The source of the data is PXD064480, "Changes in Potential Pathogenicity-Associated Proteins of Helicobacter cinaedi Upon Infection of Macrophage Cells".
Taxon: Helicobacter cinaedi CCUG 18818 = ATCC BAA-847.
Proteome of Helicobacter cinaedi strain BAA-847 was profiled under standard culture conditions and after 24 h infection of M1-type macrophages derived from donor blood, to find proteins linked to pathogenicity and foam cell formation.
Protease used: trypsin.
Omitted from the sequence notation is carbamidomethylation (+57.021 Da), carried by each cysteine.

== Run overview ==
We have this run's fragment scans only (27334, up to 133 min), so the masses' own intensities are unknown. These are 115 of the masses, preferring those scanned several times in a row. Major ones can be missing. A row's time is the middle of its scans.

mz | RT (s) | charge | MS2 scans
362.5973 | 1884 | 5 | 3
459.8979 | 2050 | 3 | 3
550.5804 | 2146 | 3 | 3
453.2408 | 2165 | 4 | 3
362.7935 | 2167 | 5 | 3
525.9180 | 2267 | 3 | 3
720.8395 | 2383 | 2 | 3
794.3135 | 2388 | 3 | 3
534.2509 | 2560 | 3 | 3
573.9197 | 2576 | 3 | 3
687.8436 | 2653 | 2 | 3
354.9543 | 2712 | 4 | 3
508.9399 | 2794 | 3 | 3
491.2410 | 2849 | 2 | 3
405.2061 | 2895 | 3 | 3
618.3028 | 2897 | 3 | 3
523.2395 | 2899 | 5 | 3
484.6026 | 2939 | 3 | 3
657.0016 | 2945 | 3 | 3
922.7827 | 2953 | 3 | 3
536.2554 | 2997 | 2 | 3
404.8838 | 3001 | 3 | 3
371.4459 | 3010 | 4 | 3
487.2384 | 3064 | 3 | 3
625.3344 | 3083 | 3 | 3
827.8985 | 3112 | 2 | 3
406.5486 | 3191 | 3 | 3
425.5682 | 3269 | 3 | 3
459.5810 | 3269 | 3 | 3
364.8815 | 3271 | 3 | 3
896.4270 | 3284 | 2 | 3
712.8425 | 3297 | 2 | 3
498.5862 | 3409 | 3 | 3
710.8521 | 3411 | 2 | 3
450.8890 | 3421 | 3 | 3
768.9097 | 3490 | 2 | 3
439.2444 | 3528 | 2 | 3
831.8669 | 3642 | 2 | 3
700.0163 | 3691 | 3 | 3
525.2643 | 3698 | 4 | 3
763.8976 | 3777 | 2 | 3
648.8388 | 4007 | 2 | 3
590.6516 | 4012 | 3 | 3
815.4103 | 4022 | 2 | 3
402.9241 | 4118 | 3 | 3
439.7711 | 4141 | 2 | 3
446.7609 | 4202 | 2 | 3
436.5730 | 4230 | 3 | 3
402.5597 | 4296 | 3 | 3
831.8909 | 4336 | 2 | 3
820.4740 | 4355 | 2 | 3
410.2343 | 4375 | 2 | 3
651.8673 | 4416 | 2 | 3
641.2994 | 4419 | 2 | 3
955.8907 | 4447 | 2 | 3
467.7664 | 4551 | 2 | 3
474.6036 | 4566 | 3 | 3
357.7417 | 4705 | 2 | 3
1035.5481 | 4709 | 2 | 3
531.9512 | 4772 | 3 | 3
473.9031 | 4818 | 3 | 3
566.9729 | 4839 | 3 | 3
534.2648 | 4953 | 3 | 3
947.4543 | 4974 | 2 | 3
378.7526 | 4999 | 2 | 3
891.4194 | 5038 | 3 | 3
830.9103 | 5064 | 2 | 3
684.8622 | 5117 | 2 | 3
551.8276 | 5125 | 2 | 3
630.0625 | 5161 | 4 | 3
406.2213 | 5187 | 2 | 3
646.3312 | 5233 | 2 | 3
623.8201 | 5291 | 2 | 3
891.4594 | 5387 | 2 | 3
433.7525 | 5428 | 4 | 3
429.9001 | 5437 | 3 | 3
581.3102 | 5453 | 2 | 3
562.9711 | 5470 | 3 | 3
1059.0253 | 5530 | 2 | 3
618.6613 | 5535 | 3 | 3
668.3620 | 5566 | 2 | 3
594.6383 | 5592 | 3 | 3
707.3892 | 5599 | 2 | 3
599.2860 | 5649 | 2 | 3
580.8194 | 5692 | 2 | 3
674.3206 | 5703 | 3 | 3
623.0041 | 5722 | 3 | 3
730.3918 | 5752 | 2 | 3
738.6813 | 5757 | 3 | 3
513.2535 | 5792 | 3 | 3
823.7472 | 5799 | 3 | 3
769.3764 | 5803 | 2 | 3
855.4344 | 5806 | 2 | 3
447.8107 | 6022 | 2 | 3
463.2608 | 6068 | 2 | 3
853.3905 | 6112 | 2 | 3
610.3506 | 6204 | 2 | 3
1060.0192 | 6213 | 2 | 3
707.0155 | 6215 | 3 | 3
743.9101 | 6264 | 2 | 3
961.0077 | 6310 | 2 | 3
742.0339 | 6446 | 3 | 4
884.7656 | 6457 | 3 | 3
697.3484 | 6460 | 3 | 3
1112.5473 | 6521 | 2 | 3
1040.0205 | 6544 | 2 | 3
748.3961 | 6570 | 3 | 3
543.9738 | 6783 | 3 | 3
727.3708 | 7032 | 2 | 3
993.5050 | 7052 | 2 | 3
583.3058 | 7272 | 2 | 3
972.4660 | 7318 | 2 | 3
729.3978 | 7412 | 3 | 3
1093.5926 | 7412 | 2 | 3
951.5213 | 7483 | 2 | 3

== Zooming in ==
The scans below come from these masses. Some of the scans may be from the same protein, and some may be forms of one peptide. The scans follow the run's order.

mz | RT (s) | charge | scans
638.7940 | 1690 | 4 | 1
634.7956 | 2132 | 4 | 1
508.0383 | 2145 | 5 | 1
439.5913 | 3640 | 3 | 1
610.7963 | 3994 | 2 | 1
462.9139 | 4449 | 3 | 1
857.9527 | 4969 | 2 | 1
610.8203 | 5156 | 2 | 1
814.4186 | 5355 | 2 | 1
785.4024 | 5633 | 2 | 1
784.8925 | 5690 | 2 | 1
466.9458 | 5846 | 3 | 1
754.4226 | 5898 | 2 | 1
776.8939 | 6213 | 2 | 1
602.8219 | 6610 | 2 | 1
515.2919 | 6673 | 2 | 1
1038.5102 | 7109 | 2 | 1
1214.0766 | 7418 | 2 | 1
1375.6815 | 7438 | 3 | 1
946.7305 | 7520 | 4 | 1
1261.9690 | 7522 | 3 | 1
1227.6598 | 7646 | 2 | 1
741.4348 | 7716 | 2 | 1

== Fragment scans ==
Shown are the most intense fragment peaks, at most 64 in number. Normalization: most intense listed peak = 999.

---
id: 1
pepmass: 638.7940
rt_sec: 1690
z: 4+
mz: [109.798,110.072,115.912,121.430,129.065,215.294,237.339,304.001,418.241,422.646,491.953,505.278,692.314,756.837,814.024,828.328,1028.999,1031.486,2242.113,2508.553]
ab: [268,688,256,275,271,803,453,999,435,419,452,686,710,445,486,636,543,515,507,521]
Fragment ions: {"imm. H": 110.072, "y4": 418.241, "y5": 505.278, "y13^2": 692.314, "y14^2": 756.837, "b9": 828.328, "y10": 1031.486}
Assignment: LSGM[Oxidation]HGGGDIVESQHNSTSHSAATR (fairly high, 90%)

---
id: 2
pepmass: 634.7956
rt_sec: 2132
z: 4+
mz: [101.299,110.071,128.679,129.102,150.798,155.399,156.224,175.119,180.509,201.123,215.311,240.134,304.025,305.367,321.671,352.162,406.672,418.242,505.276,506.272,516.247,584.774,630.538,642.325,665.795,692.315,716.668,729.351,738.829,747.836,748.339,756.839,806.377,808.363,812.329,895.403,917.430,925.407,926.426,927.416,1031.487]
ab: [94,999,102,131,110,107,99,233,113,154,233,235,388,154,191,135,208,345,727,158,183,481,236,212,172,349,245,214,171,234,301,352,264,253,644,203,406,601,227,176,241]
Relative to scan 1, this peptide measures about 15.99 Da lighter. The peaks in common include that scan's y4, y5, y10, y13^2 and y14^2. Shifted by that mass: scan 1's b9 to 812.329.
Fragment ions: {"imm. H": 110.071, "y1": 175.119, "b2": 201.123, "b3-H2O": 240.134, "y6^2": 321.671, "b9^2": 406.672, "y4": 418.242, "y5": 505.276, "y10^2": 516.247, "y11^2": 584.774, "p-NH3^4": 630.538, "y6": 642.325, "y13^2": 692.315, "y21^3": 716.668, "y7": 729.351, "y14-H2O^2": 747.836, "y14-NH3^2": 748.339, "y14^2": 756.839, "y15^2": 806.377, "y24^3": 808.363, "b9": 812.329, "b18-H2O^2": 895.403, "y9": 917.430, "b10": 925.407, "y10": 1031.487}
Assignment: LSGMHGGGDIVESQHNSTSHSAATR (high, 99%)

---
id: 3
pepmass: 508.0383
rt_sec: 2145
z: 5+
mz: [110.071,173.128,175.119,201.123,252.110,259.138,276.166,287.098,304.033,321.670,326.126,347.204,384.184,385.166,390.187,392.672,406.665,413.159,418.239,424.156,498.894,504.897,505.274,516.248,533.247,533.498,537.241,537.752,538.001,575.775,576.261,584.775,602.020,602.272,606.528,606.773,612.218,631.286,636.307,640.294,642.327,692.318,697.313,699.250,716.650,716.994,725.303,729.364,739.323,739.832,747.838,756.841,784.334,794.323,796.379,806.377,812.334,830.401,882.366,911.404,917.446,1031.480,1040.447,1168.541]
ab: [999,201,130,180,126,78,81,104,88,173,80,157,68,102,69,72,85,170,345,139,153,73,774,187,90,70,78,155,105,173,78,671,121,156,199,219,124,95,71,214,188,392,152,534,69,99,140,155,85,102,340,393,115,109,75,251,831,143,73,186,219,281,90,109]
The same neutral mass as scan 2, at another charge and at about the same time. The peaks in common include scan 2's y7, y9, y10, y10^2, y11^2, y13^2, y14^2 and y15^2.
Fragment ions: {"imm. H": 110.071, "a2": 173.128, "y1": 175.119, "b2": 201.123, "HN internal": 252.110, "y2-NH3": 259.138, "y2": 276.166, "GGGD internal": 287.098, "y6^2": 321.670, "GMH internal": 326.126, "y3": 347.204, "y11^3": 390.187, "b9^2": 406.665, "SGMH internal": 413.159, "y4": 418.239, "y14^3": 504.897, "y5": 505.274, "y10^2": 516.248, "y11-H2O^2": 575.775, "y11-NH3^2": 576.261, "y11^2": 584.775, "b7": 640.294, "y6": 642.327, "y13^2": 692.318, "b8": 697.313, "y7": 729.364, "y14-H2O^2": 747.838, "y14^2": 756.841, "b9-H2O": 794.323, "y15^2": 806.377, "b9": 812.334, "y8": 830.401, "y9": 917.446, "y10": 1031.480, "y11": 1168.541}
Assignment: LSGMHGGGDIVESQHNSTSHSAATR (high, 99%)

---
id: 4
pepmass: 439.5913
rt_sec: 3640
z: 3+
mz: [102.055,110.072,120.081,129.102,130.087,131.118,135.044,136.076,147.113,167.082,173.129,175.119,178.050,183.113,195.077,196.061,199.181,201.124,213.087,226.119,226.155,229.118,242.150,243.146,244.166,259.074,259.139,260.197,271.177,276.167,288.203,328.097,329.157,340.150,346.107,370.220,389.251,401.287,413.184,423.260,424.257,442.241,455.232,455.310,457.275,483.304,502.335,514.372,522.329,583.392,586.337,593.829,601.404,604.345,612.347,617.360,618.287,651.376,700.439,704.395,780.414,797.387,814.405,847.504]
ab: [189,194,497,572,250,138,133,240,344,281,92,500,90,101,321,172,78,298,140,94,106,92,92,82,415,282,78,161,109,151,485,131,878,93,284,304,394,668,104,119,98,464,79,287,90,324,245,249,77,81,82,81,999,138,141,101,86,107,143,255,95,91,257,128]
Fragment ions: {"imm. E": 102.055, "imm. F": 120.081, "y1-H2O": 129.102, "y1-NH3": 130.087, "y1": 147.113, "y2-H2O": 226.155, "b2": 242.150, "y2": 244.166, "y7^2": 424.257, "y10-NH3^2": 593.829, "y6": 700.439, "b7-H2O": 814.405, "y7": 847.504}
Assignment: IQEVFTNKLPK (high, 99%)
Probable second peptide in the scan: RGDIPEEVYIK (3+, m/z 440.24): y2 260.197, b3 329.157, y3 423.260, b4 442.241, y4 522.329, y5 651.376, y6 780.414

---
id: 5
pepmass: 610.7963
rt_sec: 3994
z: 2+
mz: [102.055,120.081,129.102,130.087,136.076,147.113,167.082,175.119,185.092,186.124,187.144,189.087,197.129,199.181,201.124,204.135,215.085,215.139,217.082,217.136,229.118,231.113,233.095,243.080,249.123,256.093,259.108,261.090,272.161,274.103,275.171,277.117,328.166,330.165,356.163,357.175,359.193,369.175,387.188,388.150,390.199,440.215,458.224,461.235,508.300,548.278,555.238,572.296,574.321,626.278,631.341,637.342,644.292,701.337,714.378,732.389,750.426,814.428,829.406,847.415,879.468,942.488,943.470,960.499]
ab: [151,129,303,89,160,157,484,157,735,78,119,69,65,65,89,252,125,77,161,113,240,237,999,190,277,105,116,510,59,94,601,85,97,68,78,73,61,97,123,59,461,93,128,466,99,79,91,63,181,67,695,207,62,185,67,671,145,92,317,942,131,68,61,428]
Fragment ions: {"a1": 102.055, "y1-H2O": 129.102, "y1-NH3": 130.087, "y1": 147.113, "y2-H2O": 186.124, "DT-CO internal": 189.087, "ID-CO internal": 201.124, "y2": 204.135, "DT internal": 217.082, "ID internal": 229.118, "a2": 233.095, "b2-H2O": 243.080, "DTG-H2O internal": 256.093, "b2": 261.090, "TGL internal": 272.161, "DTG internal": 274.103, "y3": 275.171, "IDT internal": 330.165, "b3-H2O": 356.163, "GLAD internal": 357.175, "IDTG internal": 387.188, "y4": 390.199, "y5": 461.235, "y6": 574.321, "y7": 631.341, "y8-H2O": 714.378, "y8": 732.389, "y9-H2O": 829.406, "y9": 847.415, "y10-H2O": 942.488, "y10-NH3": 943.470, "y10": 960.499}
Assignment: EMIDTGLADAGK (high, 99%)

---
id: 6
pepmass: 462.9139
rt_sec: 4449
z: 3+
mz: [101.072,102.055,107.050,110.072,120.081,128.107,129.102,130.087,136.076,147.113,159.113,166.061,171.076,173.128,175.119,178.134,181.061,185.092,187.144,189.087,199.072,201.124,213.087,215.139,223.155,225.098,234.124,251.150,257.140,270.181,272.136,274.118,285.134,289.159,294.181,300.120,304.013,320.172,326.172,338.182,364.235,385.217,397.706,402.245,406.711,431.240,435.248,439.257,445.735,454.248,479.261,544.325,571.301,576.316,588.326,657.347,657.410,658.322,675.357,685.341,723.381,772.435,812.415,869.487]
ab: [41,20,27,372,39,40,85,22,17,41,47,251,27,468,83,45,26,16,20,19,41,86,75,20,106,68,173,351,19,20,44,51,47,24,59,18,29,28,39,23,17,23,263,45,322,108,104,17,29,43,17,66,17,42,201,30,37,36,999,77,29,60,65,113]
Fragment ions: {"imm. E": 102.055, "imm. H": 110.072, "imm. F": 120.081, "y1-H2O": 129.102, "y1-NH3": 130.087, "y1": 147.113, "a2": 173.128, "b2": 201.124, "y2": 294.181, "PDI internal": 326.172, "IIH internal": 364.235, "y3": 431.240, "y7^2": 435.248, "PDII internal": 439.257, "DIIH internal": 479.261, "y4": 544.325, "PDIIH internal": 576.316, "y5": 657.410, "PDIIHF internal": 723.381, "y6": 772.435, "y7": 869.487}
Assignment: TVESTPDIIHFK (high, 99%)

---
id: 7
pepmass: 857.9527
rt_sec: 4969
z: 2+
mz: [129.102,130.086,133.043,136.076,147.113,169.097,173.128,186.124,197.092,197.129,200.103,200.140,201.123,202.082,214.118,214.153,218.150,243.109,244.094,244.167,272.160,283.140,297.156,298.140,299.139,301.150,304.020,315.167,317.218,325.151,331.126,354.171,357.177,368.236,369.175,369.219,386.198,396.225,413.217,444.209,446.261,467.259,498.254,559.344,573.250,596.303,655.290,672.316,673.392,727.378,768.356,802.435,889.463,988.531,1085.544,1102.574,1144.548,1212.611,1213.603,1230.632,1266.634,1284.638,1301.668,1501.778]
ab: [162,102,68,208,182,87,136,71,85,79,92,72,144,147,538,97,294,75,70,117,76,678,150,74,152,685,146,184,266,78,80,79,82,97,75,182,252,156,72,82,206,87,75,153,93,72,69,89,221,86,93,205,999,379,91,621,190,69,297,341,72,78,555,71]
Fragment ions: {"y1-H2O": 129.102, "y1-NH3": 130.086, "y1": 147.113, "a2": 186.124, "b2-NH3": 197.092, "AQ internal": 200.103, "y2-H2O": 200.140, "y2-NH3": 201.123, "NS internal": 202.082, "b2": 214.118, "y2": 218.150, "QN internal": 243.109, "EN internal": 244.094, "SLA internal": 272.160, "b3-H2O": 283.140, "NSL-H2O internal": 297.156, "b3": 301.150, "NSL internal": 315.167, "y3": 317.218, "SEN internal": 331.126, "ENL internal": 357.177, "b4-H2O": 396.225, "AQNV internal": 413.217, "SENL internal": 444.209, "y4": 446.261, "b5-H2O": 467.259, "y5": 559.344, "b6-NH3": 596.303, "y6": 673.392, "b7": 727.378, "y7": 802.435, "y8": 889.463, "y9": 988.531, "y10-NH3": 1085.544, "y10": 1102.574, "y11-H2O": 1212.611, "y11-NH3": 1213.603, "y11": 1230.632, "y12-NH3": 1284.638, "y12": 1301.668, "y14": 1501.778}
Assignment: VNSLAQNVSENLEVAK (high, 99%)

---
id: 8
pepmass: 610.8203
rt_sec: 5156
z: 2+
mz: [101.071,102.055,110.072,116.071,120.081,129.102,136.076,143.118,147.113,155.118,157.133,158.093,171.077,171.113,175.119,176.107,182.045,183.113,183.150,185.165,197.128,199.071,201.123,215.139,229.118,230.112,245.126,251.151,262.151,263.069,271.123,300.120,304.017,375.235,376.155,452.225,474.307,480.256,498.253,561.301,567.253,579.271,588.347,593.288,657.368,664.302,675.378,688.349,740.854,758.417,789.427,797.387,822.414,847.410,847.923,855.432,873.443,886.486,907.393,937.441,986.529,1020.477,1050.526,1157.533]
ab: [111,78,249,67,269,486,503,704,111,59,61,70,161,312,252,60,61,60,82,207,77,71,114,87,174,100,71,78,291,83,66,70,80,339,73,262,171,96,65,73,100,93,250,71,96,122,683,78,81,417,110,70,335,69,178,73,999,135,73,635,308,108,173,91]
Fragment ions: {"a2": 143.118, "y1-NH3": 158.093, "b2": 171.113, "y1": 175.119, "y2-NH3": 245.126, "y2": 262.151, "y3": 375.235, "LDM[Oxidation] internal": 376.155, "y4": 474.307, "y5": 588.347, "y6-H2O": 657.368, "y6": 675.378, "y7-CH4SO": 758.417, "y7": 822.414, "y8-CH4SO": 873.443, "y8": 937.441, "y9-CH4SO": 986.529, "y9": 1050.526}
Assignment: GLLDM[Oxidation]SNVLSR (high, 99%)

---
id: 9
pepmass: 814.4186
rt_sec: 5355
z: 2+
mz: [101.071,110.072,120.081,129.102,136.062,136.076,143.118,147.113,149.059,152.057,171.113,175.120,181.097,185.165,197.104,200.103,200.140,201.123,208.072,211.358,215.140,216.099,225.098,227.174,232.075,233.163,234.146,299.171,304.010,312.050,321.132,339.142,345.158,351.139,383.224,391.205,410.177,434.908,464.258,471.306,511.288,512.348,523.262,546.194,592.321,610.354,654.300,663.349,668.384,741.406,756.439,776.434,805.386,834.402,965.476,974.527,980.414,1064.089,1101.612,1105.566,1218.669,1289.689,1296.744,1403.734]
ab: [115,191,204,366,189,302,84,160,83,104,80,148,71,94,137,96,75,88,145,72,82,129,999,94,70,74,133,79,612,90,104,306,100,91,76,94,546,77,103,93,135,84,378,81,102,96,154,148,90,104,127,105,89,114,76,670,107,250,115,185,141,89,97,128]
Fragment ions: {"imm. Q": 101.071, "imm. H": 110.072, "y1-H2O": 129.102, "y1": 147.113, "a2": 197.104, "AQ internal": 200.103, "TI internal": 215.140, "b2": 225.098, "y2": 234.146, "NAL internal": 299.171, "b3-H2O": 321.132, "b3": 339.142, "b4": 410.177, "y4": 464.258, "PTIAQ internal": 511.288, "b5": 523.262, "y5": 592.321, "PTIAQV internal": 610.354, "b6": 654.300, "y6": 663.349, "y7": 776.434, "b8-H2O": 834.402, "b9": 965.476, "y9": 974.527, "y10": 1105.566, "y11": 1218.669, "y12": 1289.689, "y13": 1403.734}
Assignment: SHNALMPTIAQVMSK (high, 99%)

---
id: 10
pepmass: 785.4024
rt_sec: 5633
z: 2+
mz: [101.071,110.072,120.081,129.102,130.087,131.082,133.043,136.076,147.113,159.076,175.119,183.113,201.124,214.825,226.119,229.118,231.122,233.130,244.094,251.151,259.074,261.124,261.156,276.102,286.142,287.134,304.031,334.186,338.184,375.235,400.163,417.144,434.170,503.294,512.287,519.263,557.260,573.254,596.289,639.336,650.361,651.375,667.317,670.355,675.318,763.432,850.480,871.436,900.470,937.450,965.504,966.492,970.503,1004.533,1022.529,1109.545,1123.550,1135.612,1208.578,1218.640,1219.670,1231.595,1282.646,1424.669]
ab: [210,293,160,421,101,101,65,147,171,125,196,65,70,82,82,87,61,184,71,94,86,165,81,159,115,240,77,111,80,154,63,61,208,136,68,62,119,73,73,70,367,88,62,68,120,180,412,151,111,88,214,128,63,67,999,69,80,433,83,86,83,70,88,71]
Fragment ions: {"imm. Q": 101.071, "imm. F": 120.081, "a2": 131.082, "b2": 159.076, "y1": 175.119, "SI-H2O internal": 183.113, "SI internal": 201.124, "M[Oxidation]L-CO internal": 233.130, "M[Oxidation]L internal": 261.124, "QM[Oxidation] internal": 276.102, "LGD internal": 286.142, "b3": 287.134, "y3": 375.235, "b4-NH3": 417.144, "b4": 434.170, "y4": 503.294, "y5": 650.361, "y7": 850.480, "y8": 965.504, "y9": 1022.529, "y10": 1135.612, "y11-CH4SO": 1218.640, "b12-CH4SO": 1231.595, "y11": 1282.646}
Assignment: SAQM[Oxidation]LGDSIFQTVR selected as M+1 (fairly high, 90%)

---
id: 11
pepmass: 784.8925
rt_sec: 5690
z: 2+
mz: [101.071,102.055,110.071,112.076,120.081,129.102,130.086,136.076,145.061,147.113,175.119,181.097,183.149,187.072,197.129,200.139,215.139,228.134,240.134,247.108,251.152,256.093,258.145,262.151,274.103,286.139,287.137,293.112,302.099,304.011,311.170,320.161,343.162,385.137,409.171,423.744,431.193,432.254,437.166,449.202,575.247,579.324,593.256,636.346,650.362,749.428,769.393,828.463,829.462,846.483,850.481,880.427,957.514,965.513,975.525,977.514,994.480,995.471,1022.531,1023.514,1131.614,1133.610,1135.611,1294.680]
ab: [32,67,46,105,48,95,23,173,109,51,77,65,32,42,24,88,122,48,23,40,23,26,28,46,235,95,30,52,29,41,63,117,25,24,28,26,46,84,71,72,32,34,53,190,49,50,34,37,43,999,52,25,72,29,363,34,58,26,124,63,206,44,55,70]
Fragment ions: {"imm. Q": 101.071, "imm. F": 120.081, "y1": 175.119, "b3": 287.137, "y5": 650.362, "y7": 850.481, "y8": 965.513, "y9": 1022.531, "y10": 1135.611}
Assignment: SAQM[Oxidation]LGDSIFQTVR (fairly high, 90%)

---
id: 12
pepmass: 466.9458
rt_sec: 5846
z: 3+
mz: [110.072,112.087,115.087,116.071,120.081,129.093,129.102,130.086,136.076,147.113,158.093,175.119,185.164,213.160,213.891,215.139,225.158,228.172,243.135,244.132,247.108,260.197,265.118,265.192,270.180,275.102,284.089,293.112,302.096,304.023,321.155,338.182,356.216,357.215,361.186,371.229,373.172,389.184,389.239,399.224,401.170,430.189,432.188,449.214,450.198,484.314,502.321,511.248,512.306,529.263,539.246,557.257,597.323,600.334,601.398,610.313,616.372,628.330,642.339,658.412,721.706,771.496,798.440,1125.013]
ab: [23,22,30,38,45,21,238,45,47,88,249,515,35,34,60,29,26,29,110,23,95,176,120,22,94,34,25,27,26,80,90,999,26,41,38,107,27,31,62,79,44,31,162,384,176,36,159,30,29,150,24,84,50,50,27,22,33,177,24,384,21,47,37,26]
Fragment ions: {"y1-H2O": 129.102, "y1-NH3": 130.086, "y1": 147.113, "b2": 228.172, "y2": 260.197, "VLG internal": 270.180, "EGD-H2O internal": 284.089, "EGD internal": 302.096, "LEL internal": 356.216, "b3": 357.215, "y3-H2O": 371.229, "y3": 389.239, "GVLE internal": 399.224, "EGDV internal": 401.170, "y4-H2O": 484.314, "y4": 502.321, "b5-H2O": 511.248, "b5": 529.263, "a6": 600.334, "y5": 601.398, "b6-H2O": 610.313, "b6": 628.330, "y6": 658.412, "y7": 771.496, "b8": 798.440}
Assignment: VKEGDVLGVLELK (high, 99%)

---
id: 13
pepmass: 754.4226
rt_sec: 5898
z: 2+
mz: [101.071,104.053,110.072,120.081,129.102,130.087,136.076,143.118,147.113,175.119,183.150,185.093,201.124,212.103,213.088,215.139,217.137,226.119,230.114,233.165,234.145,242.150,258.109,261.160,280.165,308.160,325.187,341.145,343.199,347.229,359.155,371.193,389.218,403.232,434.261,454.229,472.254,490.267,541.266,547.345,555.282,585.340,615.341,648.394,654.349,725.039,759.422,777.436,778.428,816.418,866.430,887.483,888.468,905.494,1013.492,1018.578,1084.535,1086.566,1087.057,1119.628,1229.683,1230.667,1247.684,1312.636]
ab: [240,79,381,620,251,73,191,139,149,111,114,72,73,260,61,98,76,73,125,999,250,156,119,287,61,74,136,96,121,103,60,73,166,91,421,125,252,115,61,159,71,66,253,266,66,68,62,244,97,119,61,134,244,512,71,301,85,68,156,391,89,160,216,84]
Fragment ions: {"imm. Q": 101.071, "imm. F": 120.081, "y1-H2O": 129.102, "y1-NH3": 130.087, "y1": 147.113, "IS internal": 201.124, "QT-H2O internal": 212.103, "TI internal": 215.139, "QT internal": 230.114, "a2": 233.165, "y2": 234.145, "IQ internal": 242.150, "QE internal": 258.109, "b2": 261.160, "IQT-H2O internal": 325.187, "QET-H2O internal": 341.145, "IQT internal": 343.199, "y3": 347.229, "QET internal": 359.155, "IQE internal": 371.193, "b3": 389.218, "y4": 434.261, "b4-H2O": 472.254, "b4": 490.267, "y5": 547.345, "b5-H2O": 585.340, "y11-H2O^2": 615.341, "y6": 648.394, "y7-H2O": 759.422, "y7": 777.436, "y8-H2O": 887.483, "y8-NH3": 888.468, "y8": 905.494, "y9": 1018.578, "y10": 1119.628, "y11-H2O": 1229.683, "y11-NH3": 1230.667, "y11": 1247.684}
Assignment: FIQTIQETISLSK (high, 99%)

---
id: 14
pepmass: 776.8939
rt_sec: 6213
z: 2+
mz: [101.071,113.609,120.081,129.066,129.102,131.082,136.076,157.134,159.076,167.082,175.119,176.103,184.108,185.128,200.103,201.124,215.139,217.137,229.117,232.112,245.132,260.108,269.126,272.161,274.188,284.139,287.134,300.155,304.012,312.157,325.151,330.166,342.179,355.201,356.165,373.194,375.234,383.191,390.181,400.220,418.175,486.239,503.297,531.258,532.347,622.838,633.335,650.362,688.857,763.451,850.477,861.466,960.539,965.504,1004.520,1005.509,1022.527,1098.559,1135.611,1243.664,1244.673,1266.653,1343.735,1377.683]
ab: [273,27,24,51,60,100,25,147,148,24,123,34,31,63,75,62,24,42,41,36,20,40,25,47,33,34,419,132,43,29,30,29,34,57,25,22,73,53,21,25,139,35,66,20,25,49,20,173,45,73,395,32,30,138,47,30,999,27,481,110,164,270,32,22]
Relative to scan 11, this peptide measures about 16.00 Da lighter. The peaks in common include that scan's b3, y1, y5, y7, y8, y9 and y10.
Fragment ions: {"imm. Q": 101.071, "imm. F": 120.081, "a2": 131.082, "b2": 159.076, "y1": 175.119, "AQ internal": 200.103, "SI internal": 201.124, "ML-CO internal": 217.137, "QM-CO internal": 232.112, "ML internal": 245.132, "QM internal": 260.108, "b3-H2O": 269.126, "y2": 274.188, "b3": 287.134, "QML internal": 373.194, "y3": 375.234, "a4": 390.181, "b4": 418.175, "y4": 503.297, "b5": 531.258, "y5-NH3": 633.335, "y5": 650.362, "y12-H2O^2": 688.857, "y6": 763.451, "y7": 850.477, "y8": 965.504, "y9-H2O": 1004.520, "y9-NH3": 1005.509, "y9": 1022.527, "y10": 1135.611, "y11": 1266.653, "y12-NH3": 1377.683}
Assignment: SAQMLGDSIFQTVR (high, 99%)

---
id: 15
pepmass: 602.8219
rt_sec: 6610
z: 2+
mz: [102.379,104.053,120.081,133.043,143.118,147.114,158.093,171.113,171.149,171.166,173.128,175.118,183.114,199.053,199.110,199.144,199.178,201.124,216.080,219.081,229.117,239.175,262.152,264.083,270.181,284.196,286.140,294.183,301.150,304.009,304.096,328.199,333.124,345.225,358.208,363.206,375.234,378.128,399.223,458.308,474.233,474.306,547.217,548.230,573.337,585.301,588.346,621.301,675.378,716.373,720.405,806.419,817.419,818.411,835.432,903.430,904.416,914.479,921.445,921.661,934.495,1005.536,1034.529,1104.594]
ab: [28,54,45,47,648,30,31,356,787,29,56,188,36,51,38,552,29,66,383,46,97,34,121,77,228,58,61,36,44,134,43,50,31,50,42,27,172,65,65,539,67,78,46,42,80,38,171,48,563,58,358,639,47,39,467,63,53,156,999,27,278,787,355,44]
Against scan 8, the neutral mass is about 16.00 Da lighter. Recurring here: that scan's b2, y1, y2, y3, y4, y5 and y6. Shifted by that mass: that scan's y7 to 806.419, y8 to 921.445, y9 to 1034.529.
Fragment ions: {"imm. M": 104.053, "a2": 143.118, "y1-NH3": 158.093, "b2": 171.113, "LS-CO internal": 173.128, "y1": 175.118, "LS-H2O internal": 183.114, "LS internal": 201.124, "MS internal": 219.081, "LD internal": 229.117, "y2": 262.152, "b3": 284.196, "SNV internal": 301.150, "MSN internal": 333.124, "y3-NH3": 358.208, "y3": 375.234, "b4": 399.223, "y4": 474.306, "y5": 588.346, "y6": 675.378, "y7": 806.419, "y8-H2O": 903.430, "y8-NH3": 904.416, "y8": 921.445, "y9": 1034.529}
Assignment: GLLDMSNVLSR (high, 99%)
Probable second peptide in the scan: VVAVDFDIGLR (2+, m/z 602.34): b2 199.144, b3 270.181, y3 345.225, y4 458.308, y5 573.337, y6 720.405, y7 835.432, y8 934.495, y9 1005.536

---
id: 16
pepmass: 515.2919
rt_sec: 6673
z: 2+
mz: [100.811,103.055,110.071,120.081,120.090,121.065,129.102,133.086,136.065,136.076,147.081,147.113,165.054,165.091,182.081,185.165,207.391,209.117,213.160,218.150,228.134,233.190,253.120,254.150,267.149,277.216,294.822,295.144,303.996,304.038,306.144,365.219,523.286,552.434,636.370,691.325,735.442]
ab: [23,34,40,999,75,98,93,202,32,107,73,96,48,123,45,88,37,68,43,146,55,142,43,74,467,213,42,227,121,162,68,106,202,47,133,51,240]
Fragment ions: {"imm. F": 120.081, "y1-H2O": 129.102, "y1": 147.113, "VI-CO internal": 185.165, "VI internal": 213.160, "y2": 218.150, "a2": 267.149, "b2": 295.144, "SAF internal": 306.144, "y3": 365.219, "y5": 523.286, "y6": 636.370, "y7": 735.442}
Assignment: FFVISAFAK (high, 99%)

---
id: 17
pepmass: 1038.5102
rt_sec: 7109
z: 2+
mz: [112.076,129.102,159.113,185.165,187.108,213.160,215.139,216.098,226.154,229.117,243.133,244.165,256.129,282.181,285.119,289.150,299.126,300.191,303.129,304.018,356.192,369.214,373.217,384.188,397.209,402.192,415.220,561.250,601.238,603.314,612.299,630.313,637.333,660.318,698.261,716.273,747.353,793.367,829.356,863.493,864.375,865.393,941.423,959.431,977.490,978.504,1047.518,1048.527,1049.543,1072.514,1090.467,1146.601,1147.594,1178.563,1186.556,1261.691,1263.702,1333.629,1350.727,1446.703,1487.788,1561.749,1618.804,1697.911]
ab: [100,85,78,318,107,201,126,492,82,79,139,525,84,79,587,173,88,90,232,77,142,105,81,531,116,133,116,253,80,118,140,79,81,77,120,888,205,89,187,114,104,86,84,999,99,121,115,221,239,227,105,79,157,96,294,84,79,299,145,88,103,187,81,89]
Fragment ions: {"y1-H2O": 129.102, "SV-CO internal": 159.113, "VI-CO internal": 185.165, "SV internal": 187.108, "VI internal": 213.160, "b2": 216.098, "y2-H2O": 226.154, "ID internal": 229.117, "y2": 244.165, "SVI-H2O internal": 282.181, "b3-H2O": 285.119, "SVI internal": 300.191, "b3": 303.129, "b4-H2O": 384.188, "SVID internal": 415.220, "y5": 561.250, "b6-H2O": 612.299, "b6": 630.313, "y6": 660.318, "y7": 747.353, "y9-H2O": 941.423, "y9": 959.431, "y10": 1072.514, "y11": 1186.556, "y12": 1333.629, "y13": 1446.703, "y14": 1561.749}
Assignment: SQSVIDLFNLPDSVSDDPK (high, 99%)

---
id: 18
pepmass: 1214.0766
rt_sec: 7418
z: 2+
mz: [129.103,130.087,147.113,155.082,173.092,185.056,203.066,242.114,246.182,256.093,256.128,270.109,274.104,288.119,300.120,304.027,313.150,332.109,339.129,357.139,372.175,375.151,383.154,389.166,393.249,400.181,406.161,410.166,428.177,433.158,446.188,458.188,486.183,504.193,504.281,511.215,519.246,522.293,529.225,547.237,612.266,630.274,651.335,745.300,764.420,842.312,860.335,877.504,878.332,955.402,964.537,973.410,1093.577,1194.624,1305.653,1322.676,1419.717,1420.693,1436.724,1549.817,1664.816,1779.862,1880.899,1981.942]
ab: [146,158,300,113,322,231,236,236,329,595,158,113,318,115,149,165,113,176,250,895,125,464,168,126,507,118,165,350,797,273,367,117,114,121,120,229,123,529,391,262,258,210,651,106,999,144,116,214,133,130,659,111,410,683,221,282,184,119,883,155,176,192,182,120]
Fragment ions: {"y1-H2O": 129.103, "y1-NH3": 130.087, "y1": 147.113, "AT-H2O internal": 155.082, "AT internal": 173.092, "b2-H2O": 185.056, "b2": 203.066, "y2": 246.182, "b3-H2O": 256.093, "b3": 274.104, "TDD internal": 332.109, "b4-H2O": 357.139, "LEE internal": 372.175, "b4": 375.151, "ATTD internal": 389.166, "y3": 393.249, "EEF internal": 406.161, "b5-H2O": 428.177, "TTDD internal": 433.158, "b5": 446.188, "DDIN internal": 458.188, "y4-H2O": 504.281, "LEEF internal": 519.246, "y4": 522.293, "b6-H2O": 529.225, "b6": 547.237, "b7-H2O": 630.274, "y5": 651.335, "b8-H2O": 745.300, "y6": 764.420, "b9-H2O": 860.335, "y7": 877.504, "b9": 878.332, "y8": 964.537, "b10-H2O": 973.410, "y9": 1093.577, "y10": 1194.624, "y11-NH3": 1305.653, "y11": 1322.676, "y12": 1436.724, "y13": 1549.817, "y15": 1779.862, "y16": 1880.899, "y17": 1981.942}
Assignment: DSATATTDDINQTESILEEFVK (high, 99%)

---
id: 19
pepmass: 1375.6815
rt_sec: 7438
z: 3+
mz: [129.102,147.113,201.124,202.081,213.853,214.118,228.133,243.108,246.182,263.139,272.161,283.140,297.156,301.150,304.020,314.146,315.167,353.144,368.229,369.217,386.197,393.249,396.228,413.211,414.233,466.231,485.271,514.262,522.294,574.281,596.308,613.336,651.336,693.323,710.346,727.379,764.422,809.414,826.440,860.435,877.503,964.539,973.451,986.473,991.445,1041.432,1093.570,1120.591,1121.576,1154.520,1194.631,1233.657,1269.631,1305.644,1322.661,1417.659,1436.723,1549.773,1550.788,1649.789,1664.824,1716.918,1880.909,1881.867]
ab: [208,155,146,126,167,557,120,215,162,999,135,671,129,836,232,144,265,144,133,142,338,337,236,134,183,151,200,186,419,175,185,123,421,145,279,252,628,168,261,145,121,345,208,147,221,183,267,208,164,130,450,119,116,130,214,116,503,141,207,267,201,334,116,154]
Fragment ions: {"y1-H2O": 129.102, "y1": 147.113, "SL internal": 201.124, "NS internal": 202.081, "b2": 214.118, "NL internal": 228.133, "QN internal": 243.108, "y2": 246.182, "SLA internal": 272.161, "b3-H2O": 283.140, "NSL-H2O internal": 297.156, "b3": 301.150, "AQN internal": 314.146, "NSL internal": 315.167, "y3": 393.249, "b4-H2O": 396.228, "AQNV internal": 413.211, "b4": 414.233, "b5": 485.271, "y4": 522.294, "b6-NH3": 596.308, "b6": 613.336, "y5": 651.336, "b7-NH3": 710.346, "b7": 727.379, "y6": 764.422, "b8-NH3": 809.414, "b8": 826.440, "y7": 877.503, "y8": 964.539, "y9": 1093.570, "y10": 1194.631, "b12": 1269.631, "y11-NH3": 1305.644, "y11": 1322.661, "y12": 1436.723, "b15-H2O": 1550.788, "y14": 1664.824, "y16": 1880.909}
Assignment: VNSLAQNVSENLEVAKDSATATTDDINQTESILEEFVK selected as M+2 (fairly high, 95%)

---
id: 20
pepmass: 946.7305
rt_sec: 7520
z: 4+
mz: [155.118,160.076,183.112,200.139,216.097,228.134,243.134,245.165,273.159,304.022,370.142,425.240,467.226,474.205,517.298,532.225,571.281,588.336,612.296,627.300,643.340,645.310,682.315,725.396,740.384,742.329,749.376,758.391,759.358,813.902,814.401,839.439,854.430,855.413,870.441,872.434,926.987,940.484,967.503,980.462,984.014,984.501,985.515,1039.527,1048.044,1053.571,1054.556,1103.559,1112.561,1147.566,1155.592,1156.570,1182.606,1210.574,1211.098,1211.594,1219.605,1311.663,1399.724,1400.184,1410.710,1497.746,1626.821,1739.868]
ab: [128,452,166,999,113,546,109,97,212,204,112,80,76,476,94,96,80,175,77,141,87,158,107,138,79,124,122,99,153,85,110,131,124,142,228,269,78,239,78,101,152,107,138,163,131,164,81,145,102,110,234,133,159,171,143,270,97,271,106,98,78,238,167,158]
Fragment ions: {"a2": 200.139, "QS internal": 216.097, "b2": 228.134, "IE internal": 243.134, "y4": 517.298, "y5": 588.336, "b6-H2O": 612.296, "y6": 725.396, "y13-H2O^2": 740.384, "b7-NH3": 742.329, "y13^2": 749.376, "b7": 759.358, "y14^2": 813.902, "y14^2 13C": 814.401, "y7": 839.439, "b8-H2O": 854.430, "b8-NH3": 855.413, "y15^2": 870.441, "b8": 872.434, "y16^2": 926.987, "y8": 940.484, "b9-H2O": 967.503, "y17^2": 984.014, "b9": 985.515, "y18-NH3^2": 1039.527, "y18^2": 1048.044, "y9": 1053.571, "y19-NH3^2": 1103.559, "y20^2": 1155.592, "y10": 1182.606, "y21-NH3^2": 1211.098, "y21-NH3^2 13C": 1211.594, "y21^2": 1219.605, "y11": 1311.663, "y12": 1410.710, "y13": 1497.746, "y14": 1626.821, "y15": 1739.868}
Assignment: NLSDSIELITTSAQSQQNILESVEELTNHAEQIK selected as M+1 (fairly high, 95%)

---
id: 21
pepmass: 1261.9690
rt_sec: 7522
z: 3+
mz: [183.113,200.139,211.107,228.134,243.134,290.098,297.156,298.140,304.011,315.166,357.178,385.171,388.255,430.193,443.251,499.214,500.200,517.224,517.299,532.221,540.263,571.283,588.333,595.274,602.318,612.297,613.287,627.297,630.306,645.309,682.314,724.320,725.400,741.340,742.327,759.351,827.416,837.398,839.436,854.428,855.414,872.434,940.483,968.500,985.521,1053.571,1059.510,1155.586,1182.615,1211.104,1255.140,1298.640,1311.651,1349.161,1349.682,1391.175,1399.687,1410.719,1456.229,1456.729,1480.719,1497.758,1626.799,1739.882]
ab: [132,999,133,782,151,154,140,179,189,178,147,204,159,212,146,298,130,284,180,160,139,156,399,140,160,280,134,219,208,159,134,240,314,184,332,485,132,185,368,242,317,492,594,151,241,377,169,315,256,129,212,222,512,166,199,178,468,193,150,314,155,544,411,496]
Fragment ions: {"a2": 200.139, "b2-NH3": 211.107, "b2": 228.134, "IE internal": 243.134, "SDS internal": 290.098, "b3-H2O": 297.156, "b3-NH3": 298.140, "b3": 315.166, "y3": 388.255, "b4": 430.193, "SIEL internal": 443.251, "b5-H2O": 499.214, "b5-NH3": 500.200, "b5": 517.224, "y4": 517.299, "y5": 588.333, "a6": 602.318, "b6-H2O": 612.297, "b6-NH3": 613.287, "b6": 630.306, "y6": 725.400, "b7-H2O": 741.340, "b7-NH3": 742.327, "b7": 759.351, "y7": 839.436, "b8-H2O": 854.428, "b8-NH3": 855.414, "b8": 872.434, "y8": 940.483, "b9-NH3": 968.500, "b9": 985.521, "y9": 1053.571, "y20^2": 1155.586, "y10": 1182.615, "y21-NH3^2": 1211.104, "y22^2": 1255.140, "y23^2": 1298.640, "y11": 1311.651, "y24^2": 1349.161, "y25-NH3^2": 1391.175, "y25^2": 1399.687, "y12": 1410.719, "y26^2": 1456.229, "b14-NH3": 1456.729, "y13-NH3": 1480.719, "y13": 1497.758, "y14": 1626.799, "y15": 1739.882}
Assignment: NLSDSIELITTSAQSQQNILESVEELTNHAEQIK selected as M+1 (high, 99%)

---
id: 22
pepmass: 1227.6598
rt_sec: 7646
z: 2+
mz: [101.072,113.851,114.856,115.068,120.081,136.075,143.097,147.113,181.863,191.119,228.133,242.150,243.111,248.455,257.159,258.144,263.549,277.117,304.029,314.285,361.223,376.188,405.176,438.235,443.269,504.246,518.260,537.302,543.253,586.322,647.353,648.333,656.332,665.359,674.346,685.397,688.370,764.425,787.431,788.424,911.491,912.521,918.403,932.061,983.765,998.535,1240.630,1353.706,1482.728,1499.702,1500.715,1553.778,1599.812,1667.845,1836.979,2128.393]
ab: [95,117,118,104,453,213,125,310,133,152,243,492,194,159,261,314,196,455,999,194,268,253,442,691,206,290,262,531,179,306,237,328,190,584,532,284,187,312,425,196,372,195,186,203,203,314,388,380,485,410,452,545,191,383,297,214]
Fragment ions: nothing assigned
Assignment: unknown

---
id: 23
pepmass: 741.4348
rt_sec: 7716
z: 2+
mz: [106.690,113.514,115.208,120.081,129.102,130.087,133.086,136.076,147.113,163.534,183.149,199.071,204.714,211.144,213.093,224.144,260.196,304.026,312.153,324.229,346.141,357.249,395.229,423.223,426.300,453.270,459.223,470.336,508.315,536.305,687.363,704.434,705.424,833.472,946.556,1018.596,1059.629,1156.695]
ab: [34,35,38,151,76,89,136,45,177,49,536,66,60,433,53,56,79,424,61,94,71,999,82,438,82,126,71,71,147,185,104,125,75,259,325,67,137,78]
Fragment ions: {"imm. F": 120.081, "y1-H2O": 129.102, "y1-NH3": 130.087, "y1": 147.113, "LP-CO internal": 183.149, "LP internal": 211.144, "y2": 260.196, "LPL internal": 324.229, "y3": 357.249, "a4": 395.229, "b4": 423.223, "PLIE internal": 453.270, "y4": 470.336, "a5": 508.315, "b5": 536.305, "y6": 704.434, "y7": 833.472, "y8": 946.556, "y9": 1059.629, "y10": 1156.695}
Assignment: [Gln->pyro-Glu]-QTLPLIESFIPLK (high, 99%)

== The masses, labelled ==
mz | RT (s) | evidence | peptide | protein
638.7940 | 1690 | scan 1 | LSGM[Oxidation]HGGGDIVESQHNSTSHSAATR | Beta-1,3-galactosyltransferase (A0AAI8MMC1)
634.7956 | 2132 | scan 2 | LSGMHGGGDIVESQHNSTSHSAATR | Beta-1,3-galactosyltransferase (A0AAI8MMC1)
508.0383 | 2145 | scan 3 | LSGMHGGGDIVESQHNSTSHSAATR | Beta-1,3-galactosyltransferase (A0AAI8MMC1)
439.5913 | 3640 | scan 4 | IQEVFTNKLPK | Methyl-accepting chemotaxis protein signaling domain protein (A0AAI8MP18)
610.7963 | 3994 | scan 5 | EMIDTGLADAGK | Methyl-accepting chemotaxis protein signaling domain protein (A0AAI8MP18)
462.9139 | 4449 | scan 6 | TVESTPDIIHFK | Beta-1,3-galactosyltransferase (A0AAI8MMC1)
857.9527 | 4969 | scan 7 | VNSLAQNVSENLEVAK | Methyl-accepting chemotaxis protein signaling domain protein (A0AAI8MP18)
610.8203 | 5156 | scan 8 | GLLDM[Oxidation]SNVLSR | Methyl-accepting chemotaxis protein signaling domain protein (A0AAI8MP18)
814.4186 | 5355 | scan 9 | SHNALMPTIAQVMSK | Beta-1,3-galactosyltransferase (A0AAI8MMC1)
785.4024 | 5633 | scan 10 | SAQM[Oxidation]LGDSIFQTVR selected as M+1 | Methyl-accepting chemotaxis protein signaling domain protein (A0AAI8MP18)
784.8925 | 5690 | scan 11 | SAQM[Oxidation]LGDSIFQTVR | Methyl-accepting chemotaxis protein signaling domain protein (A0AAI8MP18)
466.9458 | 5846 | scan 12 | VKEGDVLGVLELK | Methyl-accepting chemotaxis protein signaling domain protein (A0AAI8MP18)
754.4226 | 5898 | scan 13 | FIQTIQETISLSK | Methyl-accepting chemotaxis protein signaling domain protein (A0AAI8MP18)
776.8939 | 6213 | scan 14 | SAQMLGDSIFQTVR | Methyl-accepting chemotaxis protein signaling domain protein (A0AAI8MP18)
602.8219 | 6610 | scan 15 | GLLDMSNVLSR | Methyl-accepting chemotaxis protein signaling domain protein (A0AAI8MP18)
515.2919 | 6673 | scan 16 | FFVISAFAK | Beta-1,3-galactosyltransferase (A0AAI8MMC1)
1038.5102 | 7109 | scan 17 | SQSVIDLFNLPDSVSDDPK | Methyl-accepting chemotaxis protein signaling domain protein (A0AAI8MP18)
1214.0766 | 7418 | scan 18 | DSATATTDDINQTESILEEFVK | Methyl-accepting chemotaxis protein signaling domain protein (A0AAI8MP18)
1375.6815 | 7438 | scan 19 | VNSLAQNVSENLEVAKDSATATTDDINQTESILEEFVK selected as M+2 | Methyl-accepting chemotaxis protein signaling domain protein (A0AAI8MP18)
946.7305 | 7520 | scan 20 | NLSDSIELITTSAQSQQNILESVEELTNHAEQIK selected as M+1 | Methyl-accepting chemotaxis protein signaling domain protein (A0AAI8MP18)
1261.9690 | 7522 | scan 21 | NLSDSIELITTSAQSQQNILESVEELTNHAEQIK selected as M+1 | Methyl-accepting chemotaxis protein signaling domain protein (A0AAI8MP18)
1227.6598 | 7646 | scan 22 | unlabelled | -
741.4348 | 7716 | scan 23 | [Gln->pyro-Glu]-QTLPLIESFIPLK | Beta-1,3-galactosyltransferase (A0AAI8MMC1)

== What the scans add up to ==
- Scans 1, 2, 3, 6, 9, 16 and 23: 5 peptides of Beta-1,3-galactosyltransferase (HCBAA847_0317, A0AAI8MMC1). These scans cover residues 128-139, 204-216, 226-234, 283-297 and 309-333 of its 409 residues.
- Scans 4, 5, 7, 8, 10, 11, 12, 13, 14, 15, 17, 18, 19, 20 and 21: 11 peptides of Methyl-accepting chemotaxis protein signaling domain protein (HCBAA847_1831, A0AAI8MP18). These scans cover residues 43-56, 65-76, 88-117, 150-162, 246-258, 270-280 and 292-363 of its 532 residues.